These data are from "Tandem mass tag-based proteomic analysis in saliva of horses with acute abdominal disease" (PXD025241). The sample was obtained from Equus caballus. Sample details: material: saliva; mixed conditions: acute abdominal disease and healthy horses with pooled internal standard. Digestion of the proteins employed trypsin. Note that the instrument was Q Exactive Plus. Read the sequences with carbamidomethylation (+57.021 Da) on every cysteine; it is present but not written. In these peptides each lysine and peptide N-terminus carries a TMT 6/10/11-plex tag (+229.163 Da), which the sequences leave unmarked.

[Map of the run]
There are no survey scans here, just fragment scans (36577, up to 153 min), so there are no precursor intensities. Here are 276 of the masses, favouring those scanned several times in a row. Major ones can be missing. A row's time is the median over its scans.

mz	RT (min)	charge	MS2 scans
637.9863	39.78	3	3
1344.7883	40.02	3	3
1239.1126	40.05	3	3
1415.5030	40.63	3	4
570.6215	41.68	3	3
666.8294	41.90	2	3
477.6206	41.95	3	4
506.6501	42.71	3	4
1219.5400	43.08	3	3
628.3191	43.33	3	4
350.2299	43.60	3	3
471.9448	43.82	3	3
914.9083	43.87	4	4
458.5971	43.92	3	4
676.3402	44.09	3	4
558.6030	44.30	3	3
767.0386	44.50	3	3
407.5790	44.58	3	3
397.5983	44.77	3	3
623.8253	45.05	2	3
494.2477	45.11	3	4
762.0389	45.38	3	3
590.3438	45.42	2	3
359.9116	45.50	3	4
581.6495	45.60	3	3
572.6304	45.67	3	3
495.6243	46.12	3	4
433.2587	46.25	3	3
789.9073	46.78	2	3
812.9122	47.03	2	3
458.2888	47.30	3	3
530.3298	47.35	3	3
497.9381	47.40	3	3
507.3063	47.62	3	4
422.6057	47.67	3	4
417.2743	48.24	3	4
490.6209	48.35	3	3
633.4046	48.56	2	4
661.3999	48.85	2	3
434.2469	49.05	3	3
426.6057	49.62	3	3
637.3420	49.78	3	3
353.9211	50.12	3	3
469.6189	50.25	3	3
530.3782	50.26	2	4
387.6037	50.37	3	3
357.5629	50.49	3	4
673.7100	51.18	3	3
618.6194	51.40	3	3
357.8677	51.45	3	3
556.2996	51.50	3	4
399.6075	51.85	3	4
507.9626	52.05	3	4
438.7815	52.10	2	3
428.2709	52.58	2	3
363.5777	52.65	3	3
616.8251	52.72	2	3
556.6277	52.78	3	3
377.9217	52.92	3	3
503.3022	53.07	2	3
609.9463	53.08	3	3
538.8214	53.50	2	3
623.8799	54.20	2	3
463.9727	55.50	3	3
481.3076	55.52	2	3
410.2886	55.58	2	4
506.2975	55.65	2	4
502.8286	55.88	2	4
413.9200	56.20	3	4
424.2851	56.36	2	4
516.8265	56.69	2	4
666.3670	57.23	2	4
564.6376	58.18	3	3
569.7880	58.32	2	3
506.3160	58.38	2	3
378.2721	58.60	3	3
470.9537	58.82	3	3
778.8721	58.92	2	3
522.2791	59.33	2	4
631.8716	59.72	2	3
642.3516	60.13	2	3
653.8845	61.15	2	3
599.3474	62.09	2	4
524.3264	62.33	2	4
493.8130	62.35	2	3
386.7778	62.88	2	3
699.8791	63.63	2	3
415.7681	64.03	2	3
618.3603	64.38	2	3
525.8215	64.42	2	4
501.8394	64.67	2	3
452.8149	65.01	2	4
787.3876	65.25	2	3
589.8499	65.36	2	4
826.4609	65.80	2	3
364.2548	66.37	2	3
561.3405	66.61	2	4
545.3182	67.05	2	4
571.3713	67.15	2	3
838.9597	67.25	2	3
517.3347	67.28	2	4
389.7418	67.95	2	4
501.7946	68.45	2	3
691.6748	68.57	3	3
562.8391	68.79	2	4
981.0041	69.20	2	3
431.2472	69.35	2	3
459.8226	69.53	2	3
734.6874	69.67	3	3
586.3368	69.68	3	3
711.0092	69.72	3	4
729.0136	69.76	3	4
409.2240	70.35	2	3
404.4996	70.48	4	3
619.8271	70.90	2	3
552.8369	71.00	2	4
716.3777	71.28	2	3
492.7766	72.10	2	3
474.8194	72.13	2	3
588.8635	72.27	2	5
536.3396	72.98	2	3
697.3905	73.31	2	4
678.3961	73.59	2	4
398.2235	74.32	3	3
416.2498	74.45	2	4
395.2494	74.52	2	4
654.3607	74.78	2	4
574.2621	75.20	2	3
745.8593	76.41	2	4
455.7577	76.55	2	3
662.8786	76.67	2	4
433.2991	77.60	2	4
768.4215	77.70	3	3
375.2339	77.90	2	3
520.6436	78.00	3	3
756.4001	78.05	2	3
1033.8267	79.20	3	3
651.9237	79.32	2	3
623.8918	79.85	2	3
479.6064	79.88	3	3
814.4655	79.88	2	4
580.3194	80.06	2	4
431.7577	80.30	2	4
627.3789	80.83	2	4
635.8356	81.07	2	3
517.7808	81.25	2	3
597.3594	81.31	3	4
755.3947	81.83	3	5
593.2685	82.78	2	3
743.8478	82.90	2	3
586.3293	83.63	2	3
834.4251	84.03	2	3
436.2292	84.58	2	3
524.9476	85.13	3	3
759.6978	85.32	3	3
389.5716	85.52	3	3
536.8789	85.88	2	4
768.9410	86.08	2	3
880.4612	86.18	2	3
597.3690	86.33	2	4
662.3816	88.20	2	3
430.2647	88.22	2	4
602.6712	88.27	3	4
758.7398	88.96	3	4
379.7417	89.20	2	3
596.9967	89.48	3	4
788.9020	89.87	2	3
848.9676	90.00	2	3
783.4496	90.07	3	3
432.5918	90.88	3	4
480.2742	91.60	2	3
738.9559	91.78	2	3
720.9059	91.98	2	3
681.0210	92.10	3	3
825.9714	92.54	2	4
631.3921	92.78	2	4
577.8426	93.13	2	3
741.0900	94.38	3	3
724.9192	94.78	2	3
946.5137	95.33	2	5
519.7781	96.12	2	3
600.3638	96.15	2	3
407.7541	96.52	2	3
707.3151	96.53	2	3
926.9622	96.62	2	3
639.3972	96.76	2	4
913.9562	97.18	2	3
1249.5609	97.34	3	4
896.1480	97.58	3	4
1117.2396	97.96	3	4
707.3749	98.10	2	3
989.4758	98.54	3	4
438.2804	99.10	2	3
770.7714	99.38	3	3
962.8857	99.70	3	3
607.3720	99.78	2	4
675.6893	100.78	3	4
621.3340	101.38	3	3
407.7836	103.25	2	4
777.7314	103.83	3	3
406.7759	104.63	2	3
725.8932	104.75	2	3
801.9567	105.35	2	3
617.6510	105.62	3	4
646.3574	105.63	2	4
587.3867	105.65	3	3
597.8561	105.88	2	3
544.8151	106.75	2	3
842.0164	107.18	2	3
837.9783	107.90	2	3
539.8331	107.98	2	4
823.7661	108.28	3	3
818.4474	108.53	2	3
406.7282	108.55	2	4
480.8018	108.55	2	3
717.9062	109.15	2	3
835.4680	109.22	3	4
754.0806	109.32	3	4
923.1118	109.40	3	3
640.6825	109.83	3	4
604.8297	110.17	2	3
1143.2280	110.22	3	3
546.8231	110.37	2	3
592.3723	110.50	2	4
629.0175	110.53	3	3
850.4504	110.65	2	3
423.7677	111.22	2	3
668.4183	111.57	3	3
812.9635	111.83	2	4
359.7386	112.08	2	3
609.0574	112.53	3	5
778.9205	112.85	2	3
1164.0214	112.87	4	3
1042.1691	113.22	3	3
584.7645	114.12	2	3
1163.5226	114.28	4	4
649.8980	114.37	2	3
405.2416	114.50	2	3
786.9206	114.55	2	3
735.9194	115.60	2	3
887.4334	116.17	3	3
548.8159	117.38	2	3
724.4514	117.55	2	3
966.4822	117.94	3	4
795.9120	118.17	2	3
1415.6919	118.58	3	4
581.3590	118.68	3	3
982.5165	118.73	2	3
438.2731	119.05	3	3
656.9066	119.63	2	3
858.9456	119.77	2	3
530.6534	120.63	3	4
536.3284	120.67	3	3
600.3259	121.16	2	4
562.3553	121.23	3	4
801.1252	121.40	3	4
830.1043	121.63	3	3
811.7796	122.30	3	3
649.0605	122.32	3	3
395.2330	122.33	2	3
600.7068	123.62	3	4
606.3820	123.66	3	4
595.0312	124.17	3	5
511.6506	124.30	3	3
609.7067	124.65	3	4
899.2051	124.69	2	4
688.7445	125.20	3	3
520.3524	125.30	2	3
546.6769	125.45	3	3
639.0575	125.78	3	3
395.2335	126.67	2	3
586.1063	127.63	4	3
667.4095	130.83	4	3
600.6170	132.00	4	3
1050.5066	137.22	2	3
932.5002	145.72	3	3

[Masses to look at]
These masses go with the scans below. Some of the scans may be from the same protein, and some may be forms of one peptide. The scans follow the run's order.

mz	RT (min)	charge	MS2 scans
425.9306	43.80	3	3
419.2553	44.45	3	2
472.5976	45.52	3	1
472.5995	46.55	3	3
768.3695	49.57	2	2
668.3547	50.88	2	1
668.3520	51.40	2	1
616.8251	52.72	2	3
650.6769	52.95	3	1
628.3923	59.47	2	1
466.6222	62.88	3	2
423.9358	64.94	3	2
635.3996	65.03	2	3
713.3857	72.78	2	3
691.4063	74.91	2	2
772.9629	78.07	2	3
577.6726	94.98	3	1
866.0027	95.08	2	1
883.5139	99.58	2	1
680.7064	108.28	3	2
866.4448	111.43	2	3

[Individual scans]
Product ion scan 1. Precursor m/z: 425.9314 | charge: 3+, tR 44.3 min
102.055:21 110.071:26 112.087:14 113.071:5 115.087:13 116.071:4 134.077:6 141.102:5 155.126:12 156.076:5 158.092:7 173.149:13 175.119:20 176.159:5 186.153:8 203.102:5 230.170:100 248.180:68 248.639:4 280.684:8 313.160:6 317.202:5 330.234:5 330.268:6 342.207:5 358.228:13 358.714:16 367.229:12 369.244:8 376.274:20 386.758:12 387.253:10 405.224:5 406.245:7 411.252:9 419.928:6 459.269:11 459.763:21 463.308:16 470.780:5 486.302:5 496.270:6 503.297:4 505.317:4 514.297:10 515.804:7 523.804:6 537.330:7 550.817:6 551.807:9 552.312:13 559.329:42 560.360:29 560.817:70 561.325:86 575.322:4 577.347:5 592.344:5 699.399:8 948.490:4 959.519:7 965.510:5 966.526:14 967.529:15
Labelled peaks: 376.274 y1 +K | 463.308 y2 +S | 560.360 y3 +P | 280.684 y3++ | 358.228 b1 +Q | 459.269 b2 +T | 358.714 b4++ +TR | 699.399 b4-NH3 | 330.234 a1 | 419.928 prec-H2O+++ | 112.087 Imm-R-NH3 | 230.170 whole tag
Rank 1: QTTRPSK
Chance of being right: 60%
Other possibilities: something unlisted (40%)
Protein: a variant or close relative of Immmunoglobulin lambda light chain variable region (IGL, A0A0A1E470), if the peptide is right

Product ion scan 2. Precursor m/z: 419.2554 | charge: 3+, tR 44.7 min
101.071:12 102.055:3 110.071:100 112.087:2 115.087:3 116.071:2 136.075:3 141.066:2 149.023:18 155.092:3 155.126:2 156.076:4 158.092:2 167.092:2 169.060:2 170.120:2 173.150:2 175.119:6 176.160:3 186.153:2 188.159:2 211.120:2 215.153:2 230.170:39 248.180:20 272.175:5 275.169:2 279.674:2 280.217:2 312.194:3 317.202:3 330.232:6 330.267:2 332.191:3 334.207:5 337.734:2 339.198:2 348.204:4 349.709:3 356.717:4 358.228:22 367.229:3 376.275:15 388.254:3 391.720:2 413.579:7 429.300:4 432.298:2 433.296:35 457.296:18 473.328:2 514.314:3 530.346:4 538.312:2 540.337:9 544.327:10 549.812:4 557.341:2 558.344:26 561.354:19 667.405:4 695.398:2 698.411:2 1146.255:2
Labelled peaks: 376.275 y1 +K | 433.296 y2 +G | 561.354 y3 +Q | 698.411 y4 +H | 349.709 y4++ | 358.228 b1 +Q | 457.296 b2 +V | 558.344 b3 +T | 695.398 b4 +H | 348.204 b4++ | 544.327 y3-NH3 | 391.720 y5-NH3++ | 540.337 b3-H2O | 339.198 b4-H2O++ | 330.232 a1 | 429.300 a2 | 530.346 a3 | 667.405 a4 | 413.579 prec-NH3+++ | 101.071 Imm-Q | 110.071 Imm-H | 230.170 whole tag
Rank 1: QVTHQGK
Chance of being right: 99%
Protein: a variant or close relative of Immmunoglobulin lambda light chain variable region (IGL, A0A0A1E470)

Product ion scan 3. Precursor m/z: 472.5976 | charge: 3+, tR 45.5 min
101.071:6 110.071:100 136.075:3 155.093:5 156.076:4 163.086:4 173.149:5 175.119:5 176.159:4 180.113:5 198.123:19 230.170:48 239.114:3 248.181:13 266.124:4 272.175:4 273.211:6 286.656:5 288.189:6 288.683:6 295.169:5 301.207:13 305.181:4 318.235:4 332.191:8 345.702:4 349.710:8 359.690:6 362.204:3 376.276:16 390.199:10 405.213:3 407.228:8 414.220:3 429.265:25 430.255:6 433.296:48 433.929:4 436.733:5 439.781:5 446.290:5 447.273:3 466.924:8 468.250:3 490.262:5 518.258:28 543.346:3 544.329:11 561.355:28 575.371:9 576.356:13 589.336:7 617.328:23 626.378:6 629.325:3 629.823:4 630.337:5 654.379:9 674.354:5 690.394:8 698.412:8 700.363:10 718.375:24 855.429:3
Relative to scan 2, the neutral mass is about 160.03 Da heavier. Recurring here: scan 2's y1, y2, y3, y4 and y4++. Shifted by that mass: scan 2's b1 to 518.258 (b2 here), b2 to 617.328 (b3 here), b3 to 718.375 (b4 here), b4 to 855.429 (b5 here).
Labelled peaks: 376.276 y1 +K | 433.296 y2 +G | 561.355 y3 +Q | 698.412 y4 +H | 349.710 y4++ | 390.199 b1 +C | 518.258 b2 +Q | 617.328 b3 +V | 718.375 b4 +T | 855.429 b5 +H | 543.346 y3-H2O | 544.329 y3-NH3 | 700.363 b4-H2O | 362.204 a1 | 490.262 a2 | 589.336 a3 | 466.924 prec-NH3+++ | 239.114 int TH | 266.124 int HQ | 101.071 Imm-Q | 110.071 Imm-H | 230.170 whole tag
Rank 1: CQVTHQGK
Chance of being right: 99%
Protein: a variant or close relative of Immmunoglobulin lambda light chain variable region (IGL, A0A0A1E470)

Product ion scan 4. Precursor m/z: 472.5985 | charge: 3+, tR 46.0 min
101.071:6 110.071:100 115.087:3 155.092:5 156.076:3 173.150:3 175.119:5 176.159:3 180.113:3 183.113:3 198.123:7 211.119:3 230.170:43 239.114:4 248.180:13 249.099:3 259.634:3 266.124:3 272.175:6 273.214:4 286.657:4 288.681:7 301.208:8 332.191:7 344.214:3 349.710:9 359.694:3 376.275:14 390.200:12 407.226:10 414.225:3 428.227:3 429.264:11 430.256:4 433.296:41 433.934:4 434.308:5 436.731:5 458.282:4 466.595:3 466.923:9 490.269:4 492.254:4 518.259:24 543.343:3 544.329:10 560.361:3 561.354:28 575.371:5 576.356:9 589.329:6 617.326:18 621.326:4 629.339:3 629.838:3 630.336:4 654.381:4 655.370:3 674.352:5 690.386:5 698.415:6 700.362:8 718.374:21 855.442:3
Same precursor as scan 3. Recurring here: scan 3's b2, b3, b4, y1, y2, y3, y4 and y4++.
Labelled peaks: 376.275 y1 +K | 433.296 y2 +G | 561.354 y3 +Q | 698.415 y4 +H | 349.710 y4++ | 390.200 b1 +C | 518.259 b2 +Q | 617.326 b3 +V | 718.374 b4 +T | 492.254 b6++ +HQ | 543.343 y3-H2O | 544.329 y3-NH3 | 700.362 b4-H2O | 589.329 a3 | 466.595 prec-H2O+++ | 466.923 prec-NH3+++ | 211.119 int TH-CO | 239.114 int TH | 266.124 int HQ | 101.071 Imm-Q | 110.071 Imm-H | 230.170 whole tag
Rank 1: CQVTHQGK
Chance of being right: 99%
Protein: a variant or close relative of Immmunoglobulin lambda light chain variable region (IGL, A0A0A1E470)

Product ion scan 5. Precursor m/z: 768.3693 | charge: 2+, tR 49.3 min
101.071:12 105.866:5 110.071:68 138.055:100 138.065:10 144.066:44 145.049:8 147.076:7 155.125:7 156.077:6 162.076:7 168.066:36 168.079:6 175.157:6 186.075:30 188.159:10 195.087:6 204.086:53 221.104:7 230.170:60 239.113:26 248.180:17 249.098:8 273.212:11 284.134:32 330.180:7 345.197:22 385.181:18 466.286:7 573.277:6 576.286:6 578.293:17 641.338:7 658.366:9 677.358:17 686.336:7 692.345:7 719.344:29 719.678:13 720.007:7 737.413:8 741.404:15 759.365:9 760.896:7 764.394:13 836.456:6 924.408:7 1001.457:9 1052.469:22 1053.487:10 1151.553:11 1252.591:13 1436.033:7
Labelled peaks: 147.076 y1 +Q | 284.134 y2 +H | 385.181 y3 +T | 578.293 b4 | 677.358 b5 +V | 764.394 b6 +S | 924.408 b7 +C | 1052.469 b8 +Q | 1151.553 b9 +V | 1252.591 b10 +T | 686.336 b11-H2O++ | 759.365 prec-H2O++ | 101.071 Imm-Q | 110.071 Imm-H | 230.170 whole tag
Rank 1: SSSSVSCQVTHQ
Chance of being right: 99%
Protein: a variant or close relative of Immmunoglobulin lambda light chain variable region (IGL, A0A0A1E470)

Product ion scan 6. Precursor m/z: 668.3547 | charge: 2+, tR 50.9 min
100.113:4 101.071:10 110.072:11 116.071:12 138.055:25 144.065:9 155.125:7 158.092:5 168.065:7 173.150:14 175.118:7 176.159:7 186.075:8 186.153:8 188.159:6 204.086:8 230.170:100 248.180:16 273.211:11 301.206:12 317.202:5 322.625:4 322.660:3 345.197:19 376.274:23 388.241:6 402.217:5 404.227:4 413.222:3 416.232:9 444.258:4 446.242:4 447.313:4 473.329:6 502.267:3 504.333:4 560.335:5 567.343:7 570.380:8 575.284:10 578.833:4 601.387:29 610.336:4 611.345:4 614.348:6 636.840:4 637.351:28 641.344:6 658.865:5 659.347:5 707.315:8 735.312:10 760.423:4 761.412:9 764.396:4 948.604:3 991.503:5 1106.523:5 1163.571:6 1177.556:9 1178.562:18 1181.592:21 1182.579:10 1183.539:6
Labelled peaks: 376.274 y1 +K | 447.313 y2 +A | 504.333 y3 +G | 601.387 y4 +P | 761.412 y5 +C | 991.503 y7 +TE | 345.197 b1 +D | 446.242 b2 +T | 575.284 b3 +E | 735.312 b4 +C | 317.202 a1 | 707.315 a4 | 659.347 prec-H2O++ | 230.170 whole tag
Rank 1: DTECPGAK
Chance of being right: 99%
Protein: Peptidase inhibitor 3 (PI3, F6ZRN7)

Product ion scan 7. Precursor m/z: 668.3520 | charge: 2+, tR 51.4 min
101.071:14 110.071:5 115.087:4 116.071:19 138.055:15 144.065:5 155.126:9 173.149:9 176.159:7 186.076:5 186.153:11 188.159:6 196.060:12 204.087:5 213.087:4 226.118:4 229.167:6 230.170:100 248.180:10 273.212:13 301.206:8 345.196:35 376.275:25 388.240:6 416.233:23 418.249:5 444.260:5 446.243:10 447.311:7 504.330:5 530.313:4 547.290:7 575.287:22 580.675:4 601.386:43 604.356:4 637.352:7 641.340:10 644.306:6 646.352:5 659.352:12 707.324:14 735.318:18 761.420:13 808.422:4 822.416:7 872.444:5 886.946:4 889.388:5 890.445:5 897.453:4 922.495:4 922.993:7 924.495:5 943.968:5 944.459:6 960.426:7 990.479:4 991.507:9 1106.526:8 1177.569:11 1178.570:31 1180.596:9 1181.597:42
Same precursor as scan 6. Recurring here: that scan's b3, b4, y1, y2, y3, y4, y5 and y7.
Labelled peaks: 376.275 y1 +K | 447.311 y2 +A | 504.330 y3 +G | 601.386 y4 +P | 761.420 y5 +C | 991.507 y7 +TE | 345.196 b1 +D | 446.243 b2 +T | 575.287 b3 +E | 735.318 b4 +C | 889.388 b6 +PG | 960.426 b7 +A | 872.444 y6-H2O | 418.249 a2 | 547.290 a3 | 707.324 a4 | 659.352 prec-H2O++ | 226.118 int PGA | 230.170 whole tag
Rank 1: DTECPGAK
Chance of being right: 98%
Protein: Peptidase inhibitor 3 (PI3, F6ZRN7)

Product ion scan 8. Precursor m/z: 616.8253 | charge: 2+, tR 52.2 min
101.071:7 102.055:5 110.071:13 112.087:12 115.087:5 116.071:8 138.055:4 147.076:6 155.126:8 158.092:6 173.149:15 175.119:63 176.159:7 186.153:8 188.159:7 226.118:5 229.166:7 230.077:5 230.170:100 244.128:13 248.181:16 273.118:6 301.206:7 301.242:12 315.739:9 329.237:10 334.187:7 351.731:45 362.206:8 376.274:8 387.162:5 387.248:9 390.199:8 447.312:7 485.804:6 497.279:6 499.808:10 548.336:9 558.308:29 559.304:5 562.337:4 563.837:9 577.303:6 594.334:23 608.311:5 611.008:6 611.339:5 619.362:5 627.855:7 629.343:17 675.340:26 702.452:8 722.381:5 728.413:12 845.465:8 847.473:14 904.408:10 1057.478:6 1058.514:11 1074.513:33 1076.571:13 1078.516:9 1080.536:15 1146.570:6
Labelled peaks: 175.119 y1 +R | 675.340 y6 | 904.408 y8 +ND | 329.237 b1 +V | 558.308 b3 +ND | 629.343 b4 +A | 728.413 b5 +V | 158.092 y1-NH3 | 273.118 y2-NH3 | 387.162 y3-NH3 | 611.339 b4-H2O | 301.242 a1 | 608.311 prec-NH3++ | 112.087 Imm-R-NH3 | 230.170 whole tag
Rank 1: VNDAVTNDR
Chance of being right: 98%
Protein: a variant or close relative of Immmunoglobulin lambda light chain variable region (IGL, A0A0A1E470)

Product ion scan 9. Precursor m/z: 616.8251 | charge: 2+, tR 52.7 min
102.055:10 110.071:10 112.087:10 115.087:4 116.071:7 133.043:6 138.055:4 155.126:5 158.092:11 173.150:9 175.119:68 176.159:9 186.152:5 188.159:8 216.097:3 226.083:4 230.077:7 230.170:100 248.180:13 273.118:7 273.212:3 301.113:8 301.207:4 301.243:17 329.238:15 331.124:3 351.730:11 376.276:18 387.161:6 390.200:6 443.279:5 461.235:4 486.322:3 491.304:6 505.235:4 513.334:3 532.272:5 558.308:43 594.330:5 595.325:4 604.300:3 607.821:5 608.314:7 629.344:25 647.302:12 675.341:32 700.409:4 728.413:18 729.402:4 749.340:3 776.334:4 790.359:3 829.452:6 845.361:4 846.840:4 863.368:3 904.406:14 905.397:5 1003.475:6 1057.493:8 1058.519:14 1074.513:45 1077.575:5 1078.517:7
Same precursor as scan 8. Shared peaks include that scan's b1, b3, b4, b5, y1, y6 and y8.
Labelled peaks: 175.119 y1 +R | 505.235 y4 +TND | 604.300 y5 +V | 675.341 y6 +A | 790.359 y7 +D | 904.406 y8 +N | 329.238 b1 +V | 443.279 b2 +N | 558.308 b3 +D | 629.344 b4 +A | 728.413 b5 +V | 829.452 b6 +T | 1058.519 b8 +ND | 158.092 y1-NH3 | 273.118 y2-NH3 | 387.161 y3-NH3 | 301.243 a1 | 607.821 prec-H2O++ | 608.314 prec-NH3++ | 216.097 int TN | 230.077 int ND | 301.113 int NDA | 331.124 int TND | 112.087 Imm-R-NH3 | 230.170 whole tag
Rank 1: VNDAVTNDR
Chance of being right: 99%
Protein: a variant or close relative of Immmunoglobulin lambda light chain variable region (IGL, A0A0A1E470)

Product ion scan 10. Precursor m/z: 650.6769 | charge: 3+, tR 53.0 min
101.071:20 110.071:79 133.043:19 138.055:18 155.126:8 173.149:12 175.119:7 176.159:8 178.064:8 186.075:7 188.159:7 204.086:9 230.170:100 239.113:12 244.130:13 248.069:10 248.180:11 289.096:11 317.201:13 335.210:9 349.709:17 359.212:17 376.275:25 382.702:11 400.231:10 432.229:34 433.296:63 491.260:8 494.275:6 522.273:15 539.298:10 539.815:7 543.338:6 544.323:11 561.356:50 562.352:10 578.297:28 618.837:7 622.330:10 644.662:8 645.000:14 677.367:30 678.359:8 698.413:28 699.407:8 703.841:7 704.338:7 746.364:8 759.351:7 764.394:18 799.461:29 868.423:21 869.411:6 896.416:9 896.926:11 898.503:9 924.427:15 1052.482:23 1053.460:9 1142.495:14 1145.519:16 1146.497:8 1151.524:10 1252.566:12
Relative to scan 5, this peptide measures about 414.28 Da heavier. Recurring here: that scan's b4, b5, b6, b7 and b8. Moved by the same mass: that scan's y1 to 561.356 (y3 here), y2 to 698.413 (y4 here), y3 to 799.461 (y5 here).
Labelled peaks: 376.275 y1 +K | 433.296 y2 +G | 561.356 y3 +Q | 698.413 y4 +H | 349.709 y4++ | 799.461 y5 +T | 400.231 y5++ | 317.201 b1 +S | 491.260 b3 +SS | 578.297 b4 +S | 677.367 b5 +V | 764.394 b6 +S | 924.427 b7 +C | 1052.482 b8 +Q | 759.351 b12++ | 544.323 y3-NH3 | 678.359 y10-NH3++ | 644.662 prec-H2O+++ | 645.000 prec-NH3+++ | 239.113 int TH | 248.069 int SC | 289.096 int CQ | 101.071 Imm-Q | 110.071 Imm-H | 133.043 Imm-C(cam) | 230.170 whole tag
Rank 1: SSSSVSCQVTHQGK
Chance of being right: 99%
Protein: a variant or close relative of Immmunoglobulin lambda light chain variable region (IGL, A0A0A1E470)

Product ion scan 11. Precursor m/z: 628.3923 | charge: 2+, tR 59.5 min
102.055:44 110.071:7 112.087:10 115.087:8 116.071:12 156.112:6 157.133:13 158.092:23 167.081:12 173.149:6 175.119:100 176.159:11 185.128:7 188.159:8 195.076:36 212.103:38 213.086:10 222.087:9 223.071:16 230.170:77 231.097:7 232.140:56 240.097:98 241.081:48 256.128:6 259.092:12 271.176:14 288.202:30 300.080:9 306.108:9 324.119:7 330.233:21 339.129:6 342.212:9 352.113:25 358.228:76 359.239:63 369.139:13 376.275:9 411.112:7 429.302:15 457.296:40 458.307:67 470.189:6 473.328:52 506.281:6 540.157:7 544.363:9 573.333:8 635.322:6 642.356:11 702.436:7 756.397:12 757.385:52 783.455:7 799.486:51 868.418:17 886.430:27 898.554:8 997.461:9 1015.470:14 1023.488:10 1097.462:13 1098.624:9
Labelled peaks: 376.275 y1 +K | 473.328 y2 +P | 544.363 y3 +A | 702.436 y5 +GT | 799.486 y6 +P | 898.554 y7 +V | 358.228 b1 +Q | 457.296 b2 +V | 783.455 b6 | 330.233 a1 | 429.302 a2 | 256.128 int PGT | 230.170 whole tag
Rank 1: QVPGTAPK
Chance of being right: 99%
Protein: a variant or close relative of Immmunoglobulin lambda light chain variable region (IGL, A0A0A1E470)

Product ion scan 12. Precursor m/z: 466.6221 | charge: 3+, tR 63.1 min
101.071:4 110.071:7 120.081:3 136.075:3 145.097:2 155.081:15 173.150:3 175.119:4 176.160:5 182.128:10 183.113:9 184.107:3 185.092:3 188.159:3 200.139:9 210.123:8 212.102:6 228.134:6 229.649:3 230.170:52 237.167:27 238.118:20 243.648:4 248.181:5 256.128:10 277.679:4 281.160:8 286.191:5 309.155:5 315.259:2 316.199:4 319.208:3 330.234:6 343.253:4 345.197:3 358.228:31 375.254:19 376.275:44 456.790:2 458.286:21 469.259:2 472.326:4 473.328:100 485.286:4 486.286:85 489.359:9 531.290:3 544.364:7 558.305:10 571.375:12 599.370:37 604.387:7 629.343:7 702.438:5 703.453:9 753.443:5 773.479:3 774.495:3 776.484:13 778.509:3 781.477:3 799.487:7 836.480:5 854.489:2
Labelled peaks: 376.275 y1 +K | 473.328 y2 +P | 237.167 y2++ | 544.364 y3 +A | 702.438 y5 +GT | 799.487 y6 +P | 456.790 y7++ +I | 358.228 b1 +Q | 486.286 b2 +Q | 599.370 b3 +I | 753.443 b5 +PG | 854.489 b6 +T | 781.477 y6-H2O | 469.259 b2-NH3 | 836.480 b6-H2O | 330.234 a1 | 571.375 a3 | 155.081 int PG | 238.118 int PGT-H2O | 256.128 int PGT | 101.071 Imm-Q | 230.170 whole tag
Rank 1: QQIPGTAPK
Chance of being right: 90%
Other possibilities: QQLPGTAPK (5%)
The I/L forms fit the peaks equally well.
Protein: Immmunoglobulin lambda light chain variable region (IGL, A0A0A1E470)

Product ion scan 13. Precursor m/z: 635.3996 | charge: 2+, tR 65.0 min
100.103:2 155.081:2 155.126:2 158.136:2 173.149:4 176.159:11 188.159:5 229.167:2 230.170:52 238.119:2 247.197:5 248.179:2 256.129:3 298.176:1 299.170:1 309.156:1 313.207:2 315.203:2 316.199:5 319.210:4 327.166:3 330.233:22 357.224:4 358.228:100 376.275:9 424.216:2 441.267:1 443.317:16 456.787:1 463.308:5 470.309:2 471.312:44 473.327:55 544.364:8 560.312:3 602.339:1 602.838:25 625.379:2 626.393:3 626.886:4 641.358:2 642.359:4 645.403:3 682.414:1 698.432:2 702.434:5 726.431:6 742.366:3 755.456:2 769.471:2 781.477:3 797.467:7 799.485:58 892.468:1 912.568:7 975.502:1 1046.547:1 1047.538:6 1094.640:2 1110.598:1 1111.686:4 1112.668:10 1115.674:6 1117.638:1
Relative to scan 12, the neutral mass is about 128.06 Da lighter. Shared peaks include that scan's b1, y1, y2, y3, y5, y6 and y7++. Shifted by that mass: scan 12's b3 to 471.312 (b2 here), b5 to 625.379 (b4 here), b6 to 726.431 (b5 here).
Labelled peaks: 376.275 y1 +K | 473.327 y2 +P | 544.364 y3 +A | 702.434 y5 +GT | 799.485 y6 +P | 912.568 y7 +I | 456.787 y7++ | 358.228 b1 +Q | 471.312 b2 +I | 625.379 b4 +PG | 726.431 b5 +T | 797.467 b6 +A | 781.477 y6-H2O | 330.233 a1 | 443.317 a2 | 769.471 a6 | 626.393 prec-H2O++ | 626.886 prec-NH3++ | 155.081 int PG | 238.119 int PGT-H2O | 256.129 int PGT | 327.166 int PGTA | 424.216 int PGTAP | 230.170 whole tag
Rank 1: QIPGTAPK
Chance of being right: 98%
Protein: Immmunoglobulin lambda light chain variable region (IGL, A0A0A1E470)

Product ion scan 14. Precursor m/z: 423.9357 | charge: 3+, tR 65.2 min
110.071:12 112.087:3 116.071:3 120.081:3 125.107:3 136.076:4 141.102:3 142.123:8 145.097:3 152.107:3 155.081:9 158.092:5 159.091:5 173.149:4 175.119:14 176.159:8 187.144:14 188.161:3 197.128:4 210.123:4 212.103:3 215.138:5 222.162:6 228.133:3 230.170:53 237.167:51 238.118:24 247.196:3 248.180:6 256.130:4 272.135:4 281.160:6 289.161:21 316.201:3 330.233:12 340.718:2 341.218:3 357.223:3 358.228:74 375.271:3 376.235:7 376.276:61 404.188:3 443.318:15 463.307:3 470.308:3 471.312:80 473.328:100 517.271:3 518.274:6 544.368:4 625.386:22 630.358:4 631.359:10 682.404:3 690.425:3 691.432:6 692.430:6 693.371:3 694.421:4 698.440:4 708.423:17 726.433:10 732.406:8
Same neutral mass as scan 13, at another charge and at about the same time. The peaks in common include that scan's b1, b2, b4, b5, y1, y2 and y3.
Labelled peaks: 376.276 y1 +K | 473.328 y2 +P | 237.167 y2++ | 544.368 y3 +A | 358.228 b1 +Q | 471.312 b2 +I | 625.386 b4 +PG | 726.433 b5 +T | 708.423 b5-H2O | 330.233 a1 | 443.318 a2 | 698.440 a5 | 155.081 int PG | 238.118 int PGT-H2O | 256.130 int PGT | 230.170 whole tag
Rank 1: QIPGTAPK
Chance of being right: 98%
Protein: Immmunoglobulin lambda light chain variable region (IGL, A0A0A1E470)

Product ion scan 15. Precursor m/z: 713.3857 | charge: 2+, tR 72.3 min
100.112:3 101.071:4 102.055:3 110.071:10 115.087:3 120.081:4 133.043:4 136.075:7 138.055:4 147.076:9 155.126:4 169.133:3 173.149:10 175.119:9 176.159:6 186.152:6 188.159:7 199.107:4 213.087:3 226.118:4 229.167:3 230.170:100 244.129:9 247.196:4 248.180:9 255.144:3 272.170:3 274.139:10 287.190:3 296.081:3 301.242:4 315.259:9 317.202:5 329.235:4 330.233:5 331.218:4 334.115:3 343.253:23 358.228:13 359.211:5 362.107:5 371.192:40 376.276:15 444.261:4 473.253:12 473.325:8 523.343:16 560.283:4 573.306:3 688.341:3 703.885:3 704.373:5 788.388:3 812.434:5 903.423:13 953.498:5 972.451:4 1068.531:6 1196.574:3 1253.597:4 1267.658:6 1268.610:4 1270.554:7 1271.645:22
Labelled peaks: 376.276 y1 +K | 523.343 y2 +F | 953.498 y6 | 1068.531 y7 +D | 358.228 b1 +Q | 473.253 b2 +D | 560.283 b3 +S | 788.388 b5 +VE | 903.423 b6 +D | 330.233 a1 | 704.373 prec-H2O++ | 101.071 Imm-Q | 102.055 Imm-E | 120.081 Imm-F | 230.170 whole tag
Rank 1: QDSVEDFK
Chance of being right: 99%

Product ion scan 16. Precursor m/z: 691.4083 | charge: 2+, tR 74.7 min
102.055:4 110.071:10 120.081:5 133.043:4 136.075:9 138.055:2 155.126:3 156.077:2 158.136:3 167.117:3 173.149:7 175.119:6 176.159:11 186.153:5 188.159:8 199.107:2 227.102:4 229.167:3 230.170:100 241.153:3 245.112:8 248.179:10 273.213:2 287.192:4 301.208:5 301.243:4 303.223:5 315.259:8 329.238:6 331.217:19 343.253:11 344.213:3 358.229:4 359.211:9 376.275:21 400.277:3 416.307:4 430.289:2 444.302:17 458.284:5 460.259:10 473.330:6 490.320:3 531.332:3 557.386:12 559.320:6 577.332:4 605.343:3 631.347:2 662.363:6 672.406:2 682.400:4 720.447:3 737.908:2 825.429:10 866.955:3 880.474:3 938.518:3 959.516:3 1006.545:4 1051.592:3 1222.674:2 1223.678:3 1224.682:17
Labelled peaks: 376.275 y1 +K | 490.320 y2 +N | 605.343 y3 +D | 662.363 y4 +G | 825.429 y5 +Y | 938.518 y6 +I | 1051.592 y7 +L | 331.217 b1 +T | 444.302 b2 +L | 557.386 b3 +I | 720.447 b4 +Y | 1006.545 b7 +GDN | 303.223 a1 | 416.307 a2 | 682.400 prec-H2O++ | 136.075 Imm-Y | 230.170 whole tag
Rank 1: TLIYGDNK
Chance of being right: 85%
Other possibilities: something unlisted (15%)
Protein: Immmunoglobulin lambda light chain variable region (IGL, A0A0A1E470)

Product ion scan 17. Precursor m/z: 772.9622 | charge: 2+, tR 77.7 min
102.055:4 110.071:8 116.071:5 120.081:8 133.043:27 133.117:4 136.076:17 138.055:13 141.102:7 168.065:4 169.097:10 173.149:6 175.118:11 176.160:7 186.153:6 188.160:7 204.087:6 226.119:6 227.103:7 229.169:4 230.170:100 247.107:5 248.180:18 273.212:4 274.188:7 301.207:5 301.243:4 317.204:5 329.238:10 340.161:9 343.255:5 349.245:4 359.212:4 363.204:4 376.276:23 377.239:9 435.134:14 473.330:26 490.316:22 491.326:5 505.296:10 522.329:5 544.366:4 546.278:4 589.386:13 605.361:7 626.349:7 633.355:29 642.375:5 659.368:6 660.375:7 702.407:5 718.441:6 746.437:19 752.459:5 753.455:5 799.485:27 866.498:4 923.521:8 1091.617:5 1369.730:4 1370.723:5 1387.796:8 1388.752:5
Against scan 12, this peptide measures about 147.07 Da heavier. Recurring here: scan 12's y1, y2, y3 and y6. Shifted by that mass: scan 12's b1 to 505.296 (b2 here), b2 to 633.355 (b3 here), b3 to 746.437 (b4 here).
Labelled peaks: 376.276 y1 +K | 473.330 y2 +P | 544.366 y3 +A | 799.485 y6 +PGT | 377.239 b1 +F | 505.296 b2 +Q | 633.355 b3 +Q | 746.437 b4 +I | 349.245 a1 | 605.361 a3 | 718.441 a4 | 120.081 Imm-F | 230.170 whole tag
Rank 1: FQQIPGTAPK
Chance of being right: 99%
Protein: Immmunoglobulin lambda light chain variable region (IGL, A0A0A1E470)

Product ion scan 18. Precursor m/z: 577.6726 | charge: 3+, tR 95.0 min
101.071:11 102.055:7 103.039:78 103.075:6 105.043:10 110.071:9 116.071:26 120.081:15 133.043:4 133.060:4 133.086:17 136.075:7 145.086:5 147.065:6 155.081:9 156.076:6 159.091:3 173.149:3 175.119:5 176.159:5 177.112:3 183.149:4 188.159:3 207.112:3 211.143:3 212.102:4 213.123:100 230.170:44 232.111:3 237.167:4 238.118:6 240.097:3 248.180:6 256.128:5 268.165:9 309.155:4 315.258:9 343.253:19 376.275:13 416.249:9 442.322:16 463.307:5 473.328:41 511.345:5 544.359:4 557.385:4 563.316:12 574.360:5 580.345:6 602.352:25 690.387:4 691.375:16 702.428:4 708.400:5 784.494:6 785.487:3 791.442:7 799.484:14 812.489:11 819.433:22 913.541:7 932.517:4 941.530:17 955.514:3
Against scan 17, this peptide measures about 186.09 Da heavier. The peaks in common include that scan's y1, y2, y3 and y6. Moved by the same mass: scan 17's b1 to 563.316 (b2 here), b2 to 691.375 (b3 here), b3 to 819.433 (b4 here), b4 to 932.517 (b5 here).
Labelled peaks: 376.275 y1 +K | 473.328 y2 +P | 237.167 y2++ | 544.359 y3 +A | 702.428 y5 +GT | 799.484 y6 +P | 416.249 b1 +W | 563.316 b2 +F | 691.375 b3 +Q | 819.433 b4 +Q | 932.517 b5 +I | 791.442 a4 | 238.118 int PGT-H2O | 256.128 int PGT | 268.165 int IPG | 101.071 Imm-Q | 120.081 Imm-F | 159.091 Imm-W | 230.170 whole tag
Rank 1: WFQQIPGTAPK
Chance of being right: 99%
Protein: Immmunoglobulin lambda light chain variable region (IGL, A0A0A1E470)

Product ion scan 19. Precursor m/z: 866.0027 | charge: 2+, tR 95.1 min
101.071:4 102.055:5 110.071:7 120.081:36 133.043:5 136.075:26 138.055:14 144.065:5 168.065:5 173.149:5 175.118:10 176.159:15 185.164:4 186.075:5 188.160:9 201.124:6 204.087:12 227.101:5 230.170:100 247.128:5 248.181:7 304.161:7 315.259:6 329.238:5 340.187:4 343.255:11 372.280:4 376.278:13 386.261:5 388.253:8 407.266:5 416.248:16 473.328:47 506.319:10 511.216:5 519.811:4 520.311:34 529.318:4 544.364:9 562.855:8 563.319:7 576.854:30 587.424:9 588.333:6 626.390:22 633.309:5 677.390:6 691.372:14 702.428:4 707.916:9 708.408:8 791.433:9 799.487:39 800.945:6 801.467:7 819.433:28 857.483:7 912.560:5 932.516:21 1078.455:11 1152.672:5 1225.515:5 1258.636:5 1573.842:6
The same neutral mass as scan 18, at another charge and at about the same time. Shared peaks include that scan's b3, b4, b5, y1, y2, y3, y5 and y6.
Labelled peaks: 376.278 y1 +K | 473.328 y2 +P | 544.364 y3 +A | 702.428 y5 +GT | 799.487 y6 +P | 912.560 y7 +I | 416.248 b1 +W | 563.319 b2 +F | 691.372 b3 +Q | 819.433 b4 +Q | 932.516 b5 +I | 388.253 a1 | 791.433 a4 | 857.483 prec-NH3++ | 101.071 Imm-Q | 120.081 Imm-F | 230.170 whole tag
Rank 1: WFQQIPGTAPK
Chance of being right: 99%
Protein: Immmunoglobulin lambda light chain variable region (IGL, A0A0A1E470)

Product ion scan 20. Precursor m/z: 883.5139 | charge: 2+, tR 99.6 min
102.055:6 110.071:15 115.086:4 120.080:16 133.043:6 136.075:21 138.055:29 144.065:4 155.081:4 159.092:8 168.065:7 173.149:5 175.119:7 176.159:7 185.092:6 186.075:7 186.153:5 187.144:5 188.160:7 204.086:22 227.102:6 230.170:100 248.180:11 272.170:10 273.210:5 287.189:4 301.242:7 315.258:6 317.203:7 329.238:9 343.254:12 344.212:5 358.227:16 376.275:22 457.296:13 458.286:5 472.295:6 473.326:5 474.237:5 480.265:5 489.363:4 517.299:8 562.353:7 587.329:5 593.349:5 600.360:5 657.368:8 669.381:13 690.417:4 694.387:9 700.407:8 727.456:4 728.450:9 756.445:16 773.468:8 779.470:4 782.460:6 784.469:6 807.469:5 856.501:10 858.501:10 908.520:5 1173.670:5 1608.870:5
Labelled peaks: 376.275 y1 +K | 562.353 y2 +W | 690.417 y3 +Q | 858.501 y5 +PA | 1173.670 y8 +TLT | 317.203 b1 +S | 480.265 b2 +Y | 593.349 b3 +L | 694.387 b4 +T | 807.469 b5 +L | 908.520 b6 +T | 136.075 Imm-Y | 159.092 Imm-W | 230.170 whole tag
Rank 1: SYLTLTPAQWK
Chance of being right: 99%
Protein: a variant or close relative of Immmunoglobulin lambda light chain variable region (IGL, A0A0A1E470)

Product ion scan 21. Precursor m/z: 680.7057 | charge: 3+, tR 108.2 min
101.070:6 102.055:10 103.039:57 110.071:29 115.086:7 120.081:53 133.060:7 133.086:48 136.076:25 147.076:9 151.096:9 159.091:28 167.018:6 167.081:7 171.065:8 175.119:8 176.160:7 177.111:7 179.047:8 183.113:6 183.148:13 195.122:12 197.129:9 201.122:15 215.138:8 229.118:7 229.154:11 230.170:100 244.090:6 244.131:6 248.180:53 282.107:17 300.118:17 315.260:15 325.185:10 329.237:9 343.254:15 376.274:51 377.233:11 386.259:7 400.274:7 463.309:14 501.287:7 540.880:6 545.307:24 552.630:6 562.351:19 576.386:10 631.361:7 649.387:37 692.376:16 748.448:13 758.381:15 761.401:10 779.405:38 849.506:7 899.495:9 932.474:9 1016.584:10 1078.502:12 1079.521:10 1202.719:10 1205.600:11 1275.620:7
Labelled peaks: 376.274 y1 +K | 562.351 y2 +W | 649.387 y3 +S | 748.448 y4 +V | 849.506 y5 +T | 631.361 y9++ | 343.254 b1 +I | 545.307 b3 +SD | 692.376 b4 +F | 779.405 b5 +S | 1078.502 b8 +PSD | 761.401 b5-H2O | 315.260 a1 | 282.107 int PSD-H2O | 300.118 int PSD | 120.081 Imm-F | 159.091 Imm-W | 230.170 whole tag
Rank 1: ISDFSPSDLTVSWK
Chance of being right: 99%
Protein: a variant or close relative of Immmunoglobulin lambda light chain variable region (IGL, A0A0A1E470)

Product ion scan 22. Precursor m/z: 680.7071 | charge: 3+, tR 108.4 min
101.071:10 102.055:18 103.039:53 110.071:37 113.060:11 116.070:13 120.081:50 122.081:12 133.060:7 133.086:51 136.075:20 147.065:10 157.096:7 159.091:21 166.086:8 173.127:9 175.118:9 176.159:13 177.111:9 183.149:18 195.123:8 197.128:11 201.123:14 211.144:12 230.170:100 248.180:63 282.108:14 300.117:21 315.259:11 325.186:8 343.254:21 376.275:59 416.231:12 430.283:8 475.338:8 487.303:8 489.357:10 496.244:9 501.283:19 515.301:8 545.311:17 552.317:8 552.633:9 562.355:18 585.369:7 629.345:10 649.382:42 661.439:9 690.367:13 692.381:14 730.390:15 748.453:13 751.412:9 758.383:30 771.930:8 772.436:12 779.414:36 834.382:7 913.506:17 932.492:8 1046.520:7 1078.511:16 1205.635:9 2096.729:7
Same precursor as scan 21 and at about the same time. Shared peaks include that scan's b3, b4, b5, b8, y1, y2, y3 and y4.
Labelled peaks: 376.275 y1 +K | 562.355 y2 +W | 649.382 y3 +S | 748.453 y4 +V | 343.254 b1 +I | 430.283 b2 +S | 545.311 b3 +D | 692.381 b4 +F | 779.414 b5 +S | 1078.511 b8 +PSD | 315.259 a1 | 751.412 a5 | 282.108 int PSD-H2O | 300.117 int PSD | 120.081 Imm-F | 159.091 Imm-W | 230.170 whole tag
Rank 1: ISDFSPSDLTVSWK
Chance of being right: 99%
Protein: a variant or close relative of Immmunoglobulin lambda light chain variable region (IGL, A0A0A1E470)

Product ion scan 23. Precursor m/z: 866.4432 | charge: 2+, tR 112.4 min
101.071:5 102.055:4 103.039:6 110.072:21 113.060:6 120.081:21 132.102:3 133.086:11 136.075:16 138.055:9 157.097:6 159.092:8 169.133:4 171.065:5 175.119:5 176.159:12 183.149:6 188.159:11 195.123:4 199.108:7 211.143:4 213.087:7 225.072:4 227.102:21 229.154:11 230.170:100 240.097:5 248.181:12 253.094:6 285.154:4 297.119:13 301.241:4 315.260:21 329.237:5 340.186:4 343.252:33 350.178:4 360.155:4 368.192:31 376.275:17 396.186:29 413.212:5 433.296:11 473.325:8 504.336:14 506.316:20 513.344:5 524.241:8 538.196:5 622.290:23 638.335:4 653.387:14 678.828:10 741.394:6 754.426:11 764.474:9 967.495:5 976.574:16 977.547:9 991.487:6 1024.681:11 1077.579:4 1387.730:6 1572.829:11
Labelled peaks: nothing assigned
Rank 1: no peptide assigned

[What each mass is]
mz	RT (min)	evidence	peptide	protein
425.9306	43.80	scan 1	QTTRPSK (uncertain)	a variant or close relative of IGL, if the peptide is right
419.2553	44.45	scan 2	QVTHQGK	a variant or close relative of IGL
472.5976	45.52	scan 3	CQVTHQGK	a variant or close relative of IGL
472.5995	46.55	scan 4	CQVTHQGK	a variant or close relative of IGL
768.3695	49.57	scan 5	SSSSVSCQVTHQ	a variant or close relative of IGL
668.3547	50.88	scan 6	DTECPGAK	PI3
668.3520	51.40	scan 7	DTECPGAK	PI3
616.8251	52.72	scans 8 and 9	VNDAVTNDR	a variant or close relative of IGL
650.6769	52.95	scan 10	SSSSVSCQVTHQGK	a variant or close relative of IGL
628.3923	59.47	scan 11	QVPGTAPK	a variant or close relative of IGL
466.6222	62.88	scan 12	QQIPGTAPK	IGL
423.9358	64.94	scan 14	QIPGTAPK	IGL
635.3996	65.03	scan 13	QIPGTAPK	IGL
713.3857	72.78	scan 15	QDSVEDFK	-
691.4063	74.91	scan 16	TLIYGDNK	IGL
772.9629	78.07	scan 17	FQQIPGTAPK	IGL
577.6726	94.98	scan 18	WFQQIPGTAPK	IGL
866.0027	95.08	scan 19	WFQQIPGTAPK	IGL
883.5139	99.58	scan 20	SYLTLTPAQWK	a variant or close relative of IGL
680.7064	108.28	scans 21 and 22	ISDFSPSDLTVSWK	a variant or close relative of IGL
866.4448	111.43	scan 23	unassigned	-

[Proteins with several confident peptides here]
- Scans 2, 3, 4, 5, 8, 9, 10, 11, 12, 13, 14, 16, 17, 18, 19, 20, 21 and 22: 13 peptides of Immmunoglobulin lambda light chain variable region (IGL, A0A0A1E470) or of its close relatives. Scan 1 may belong here too.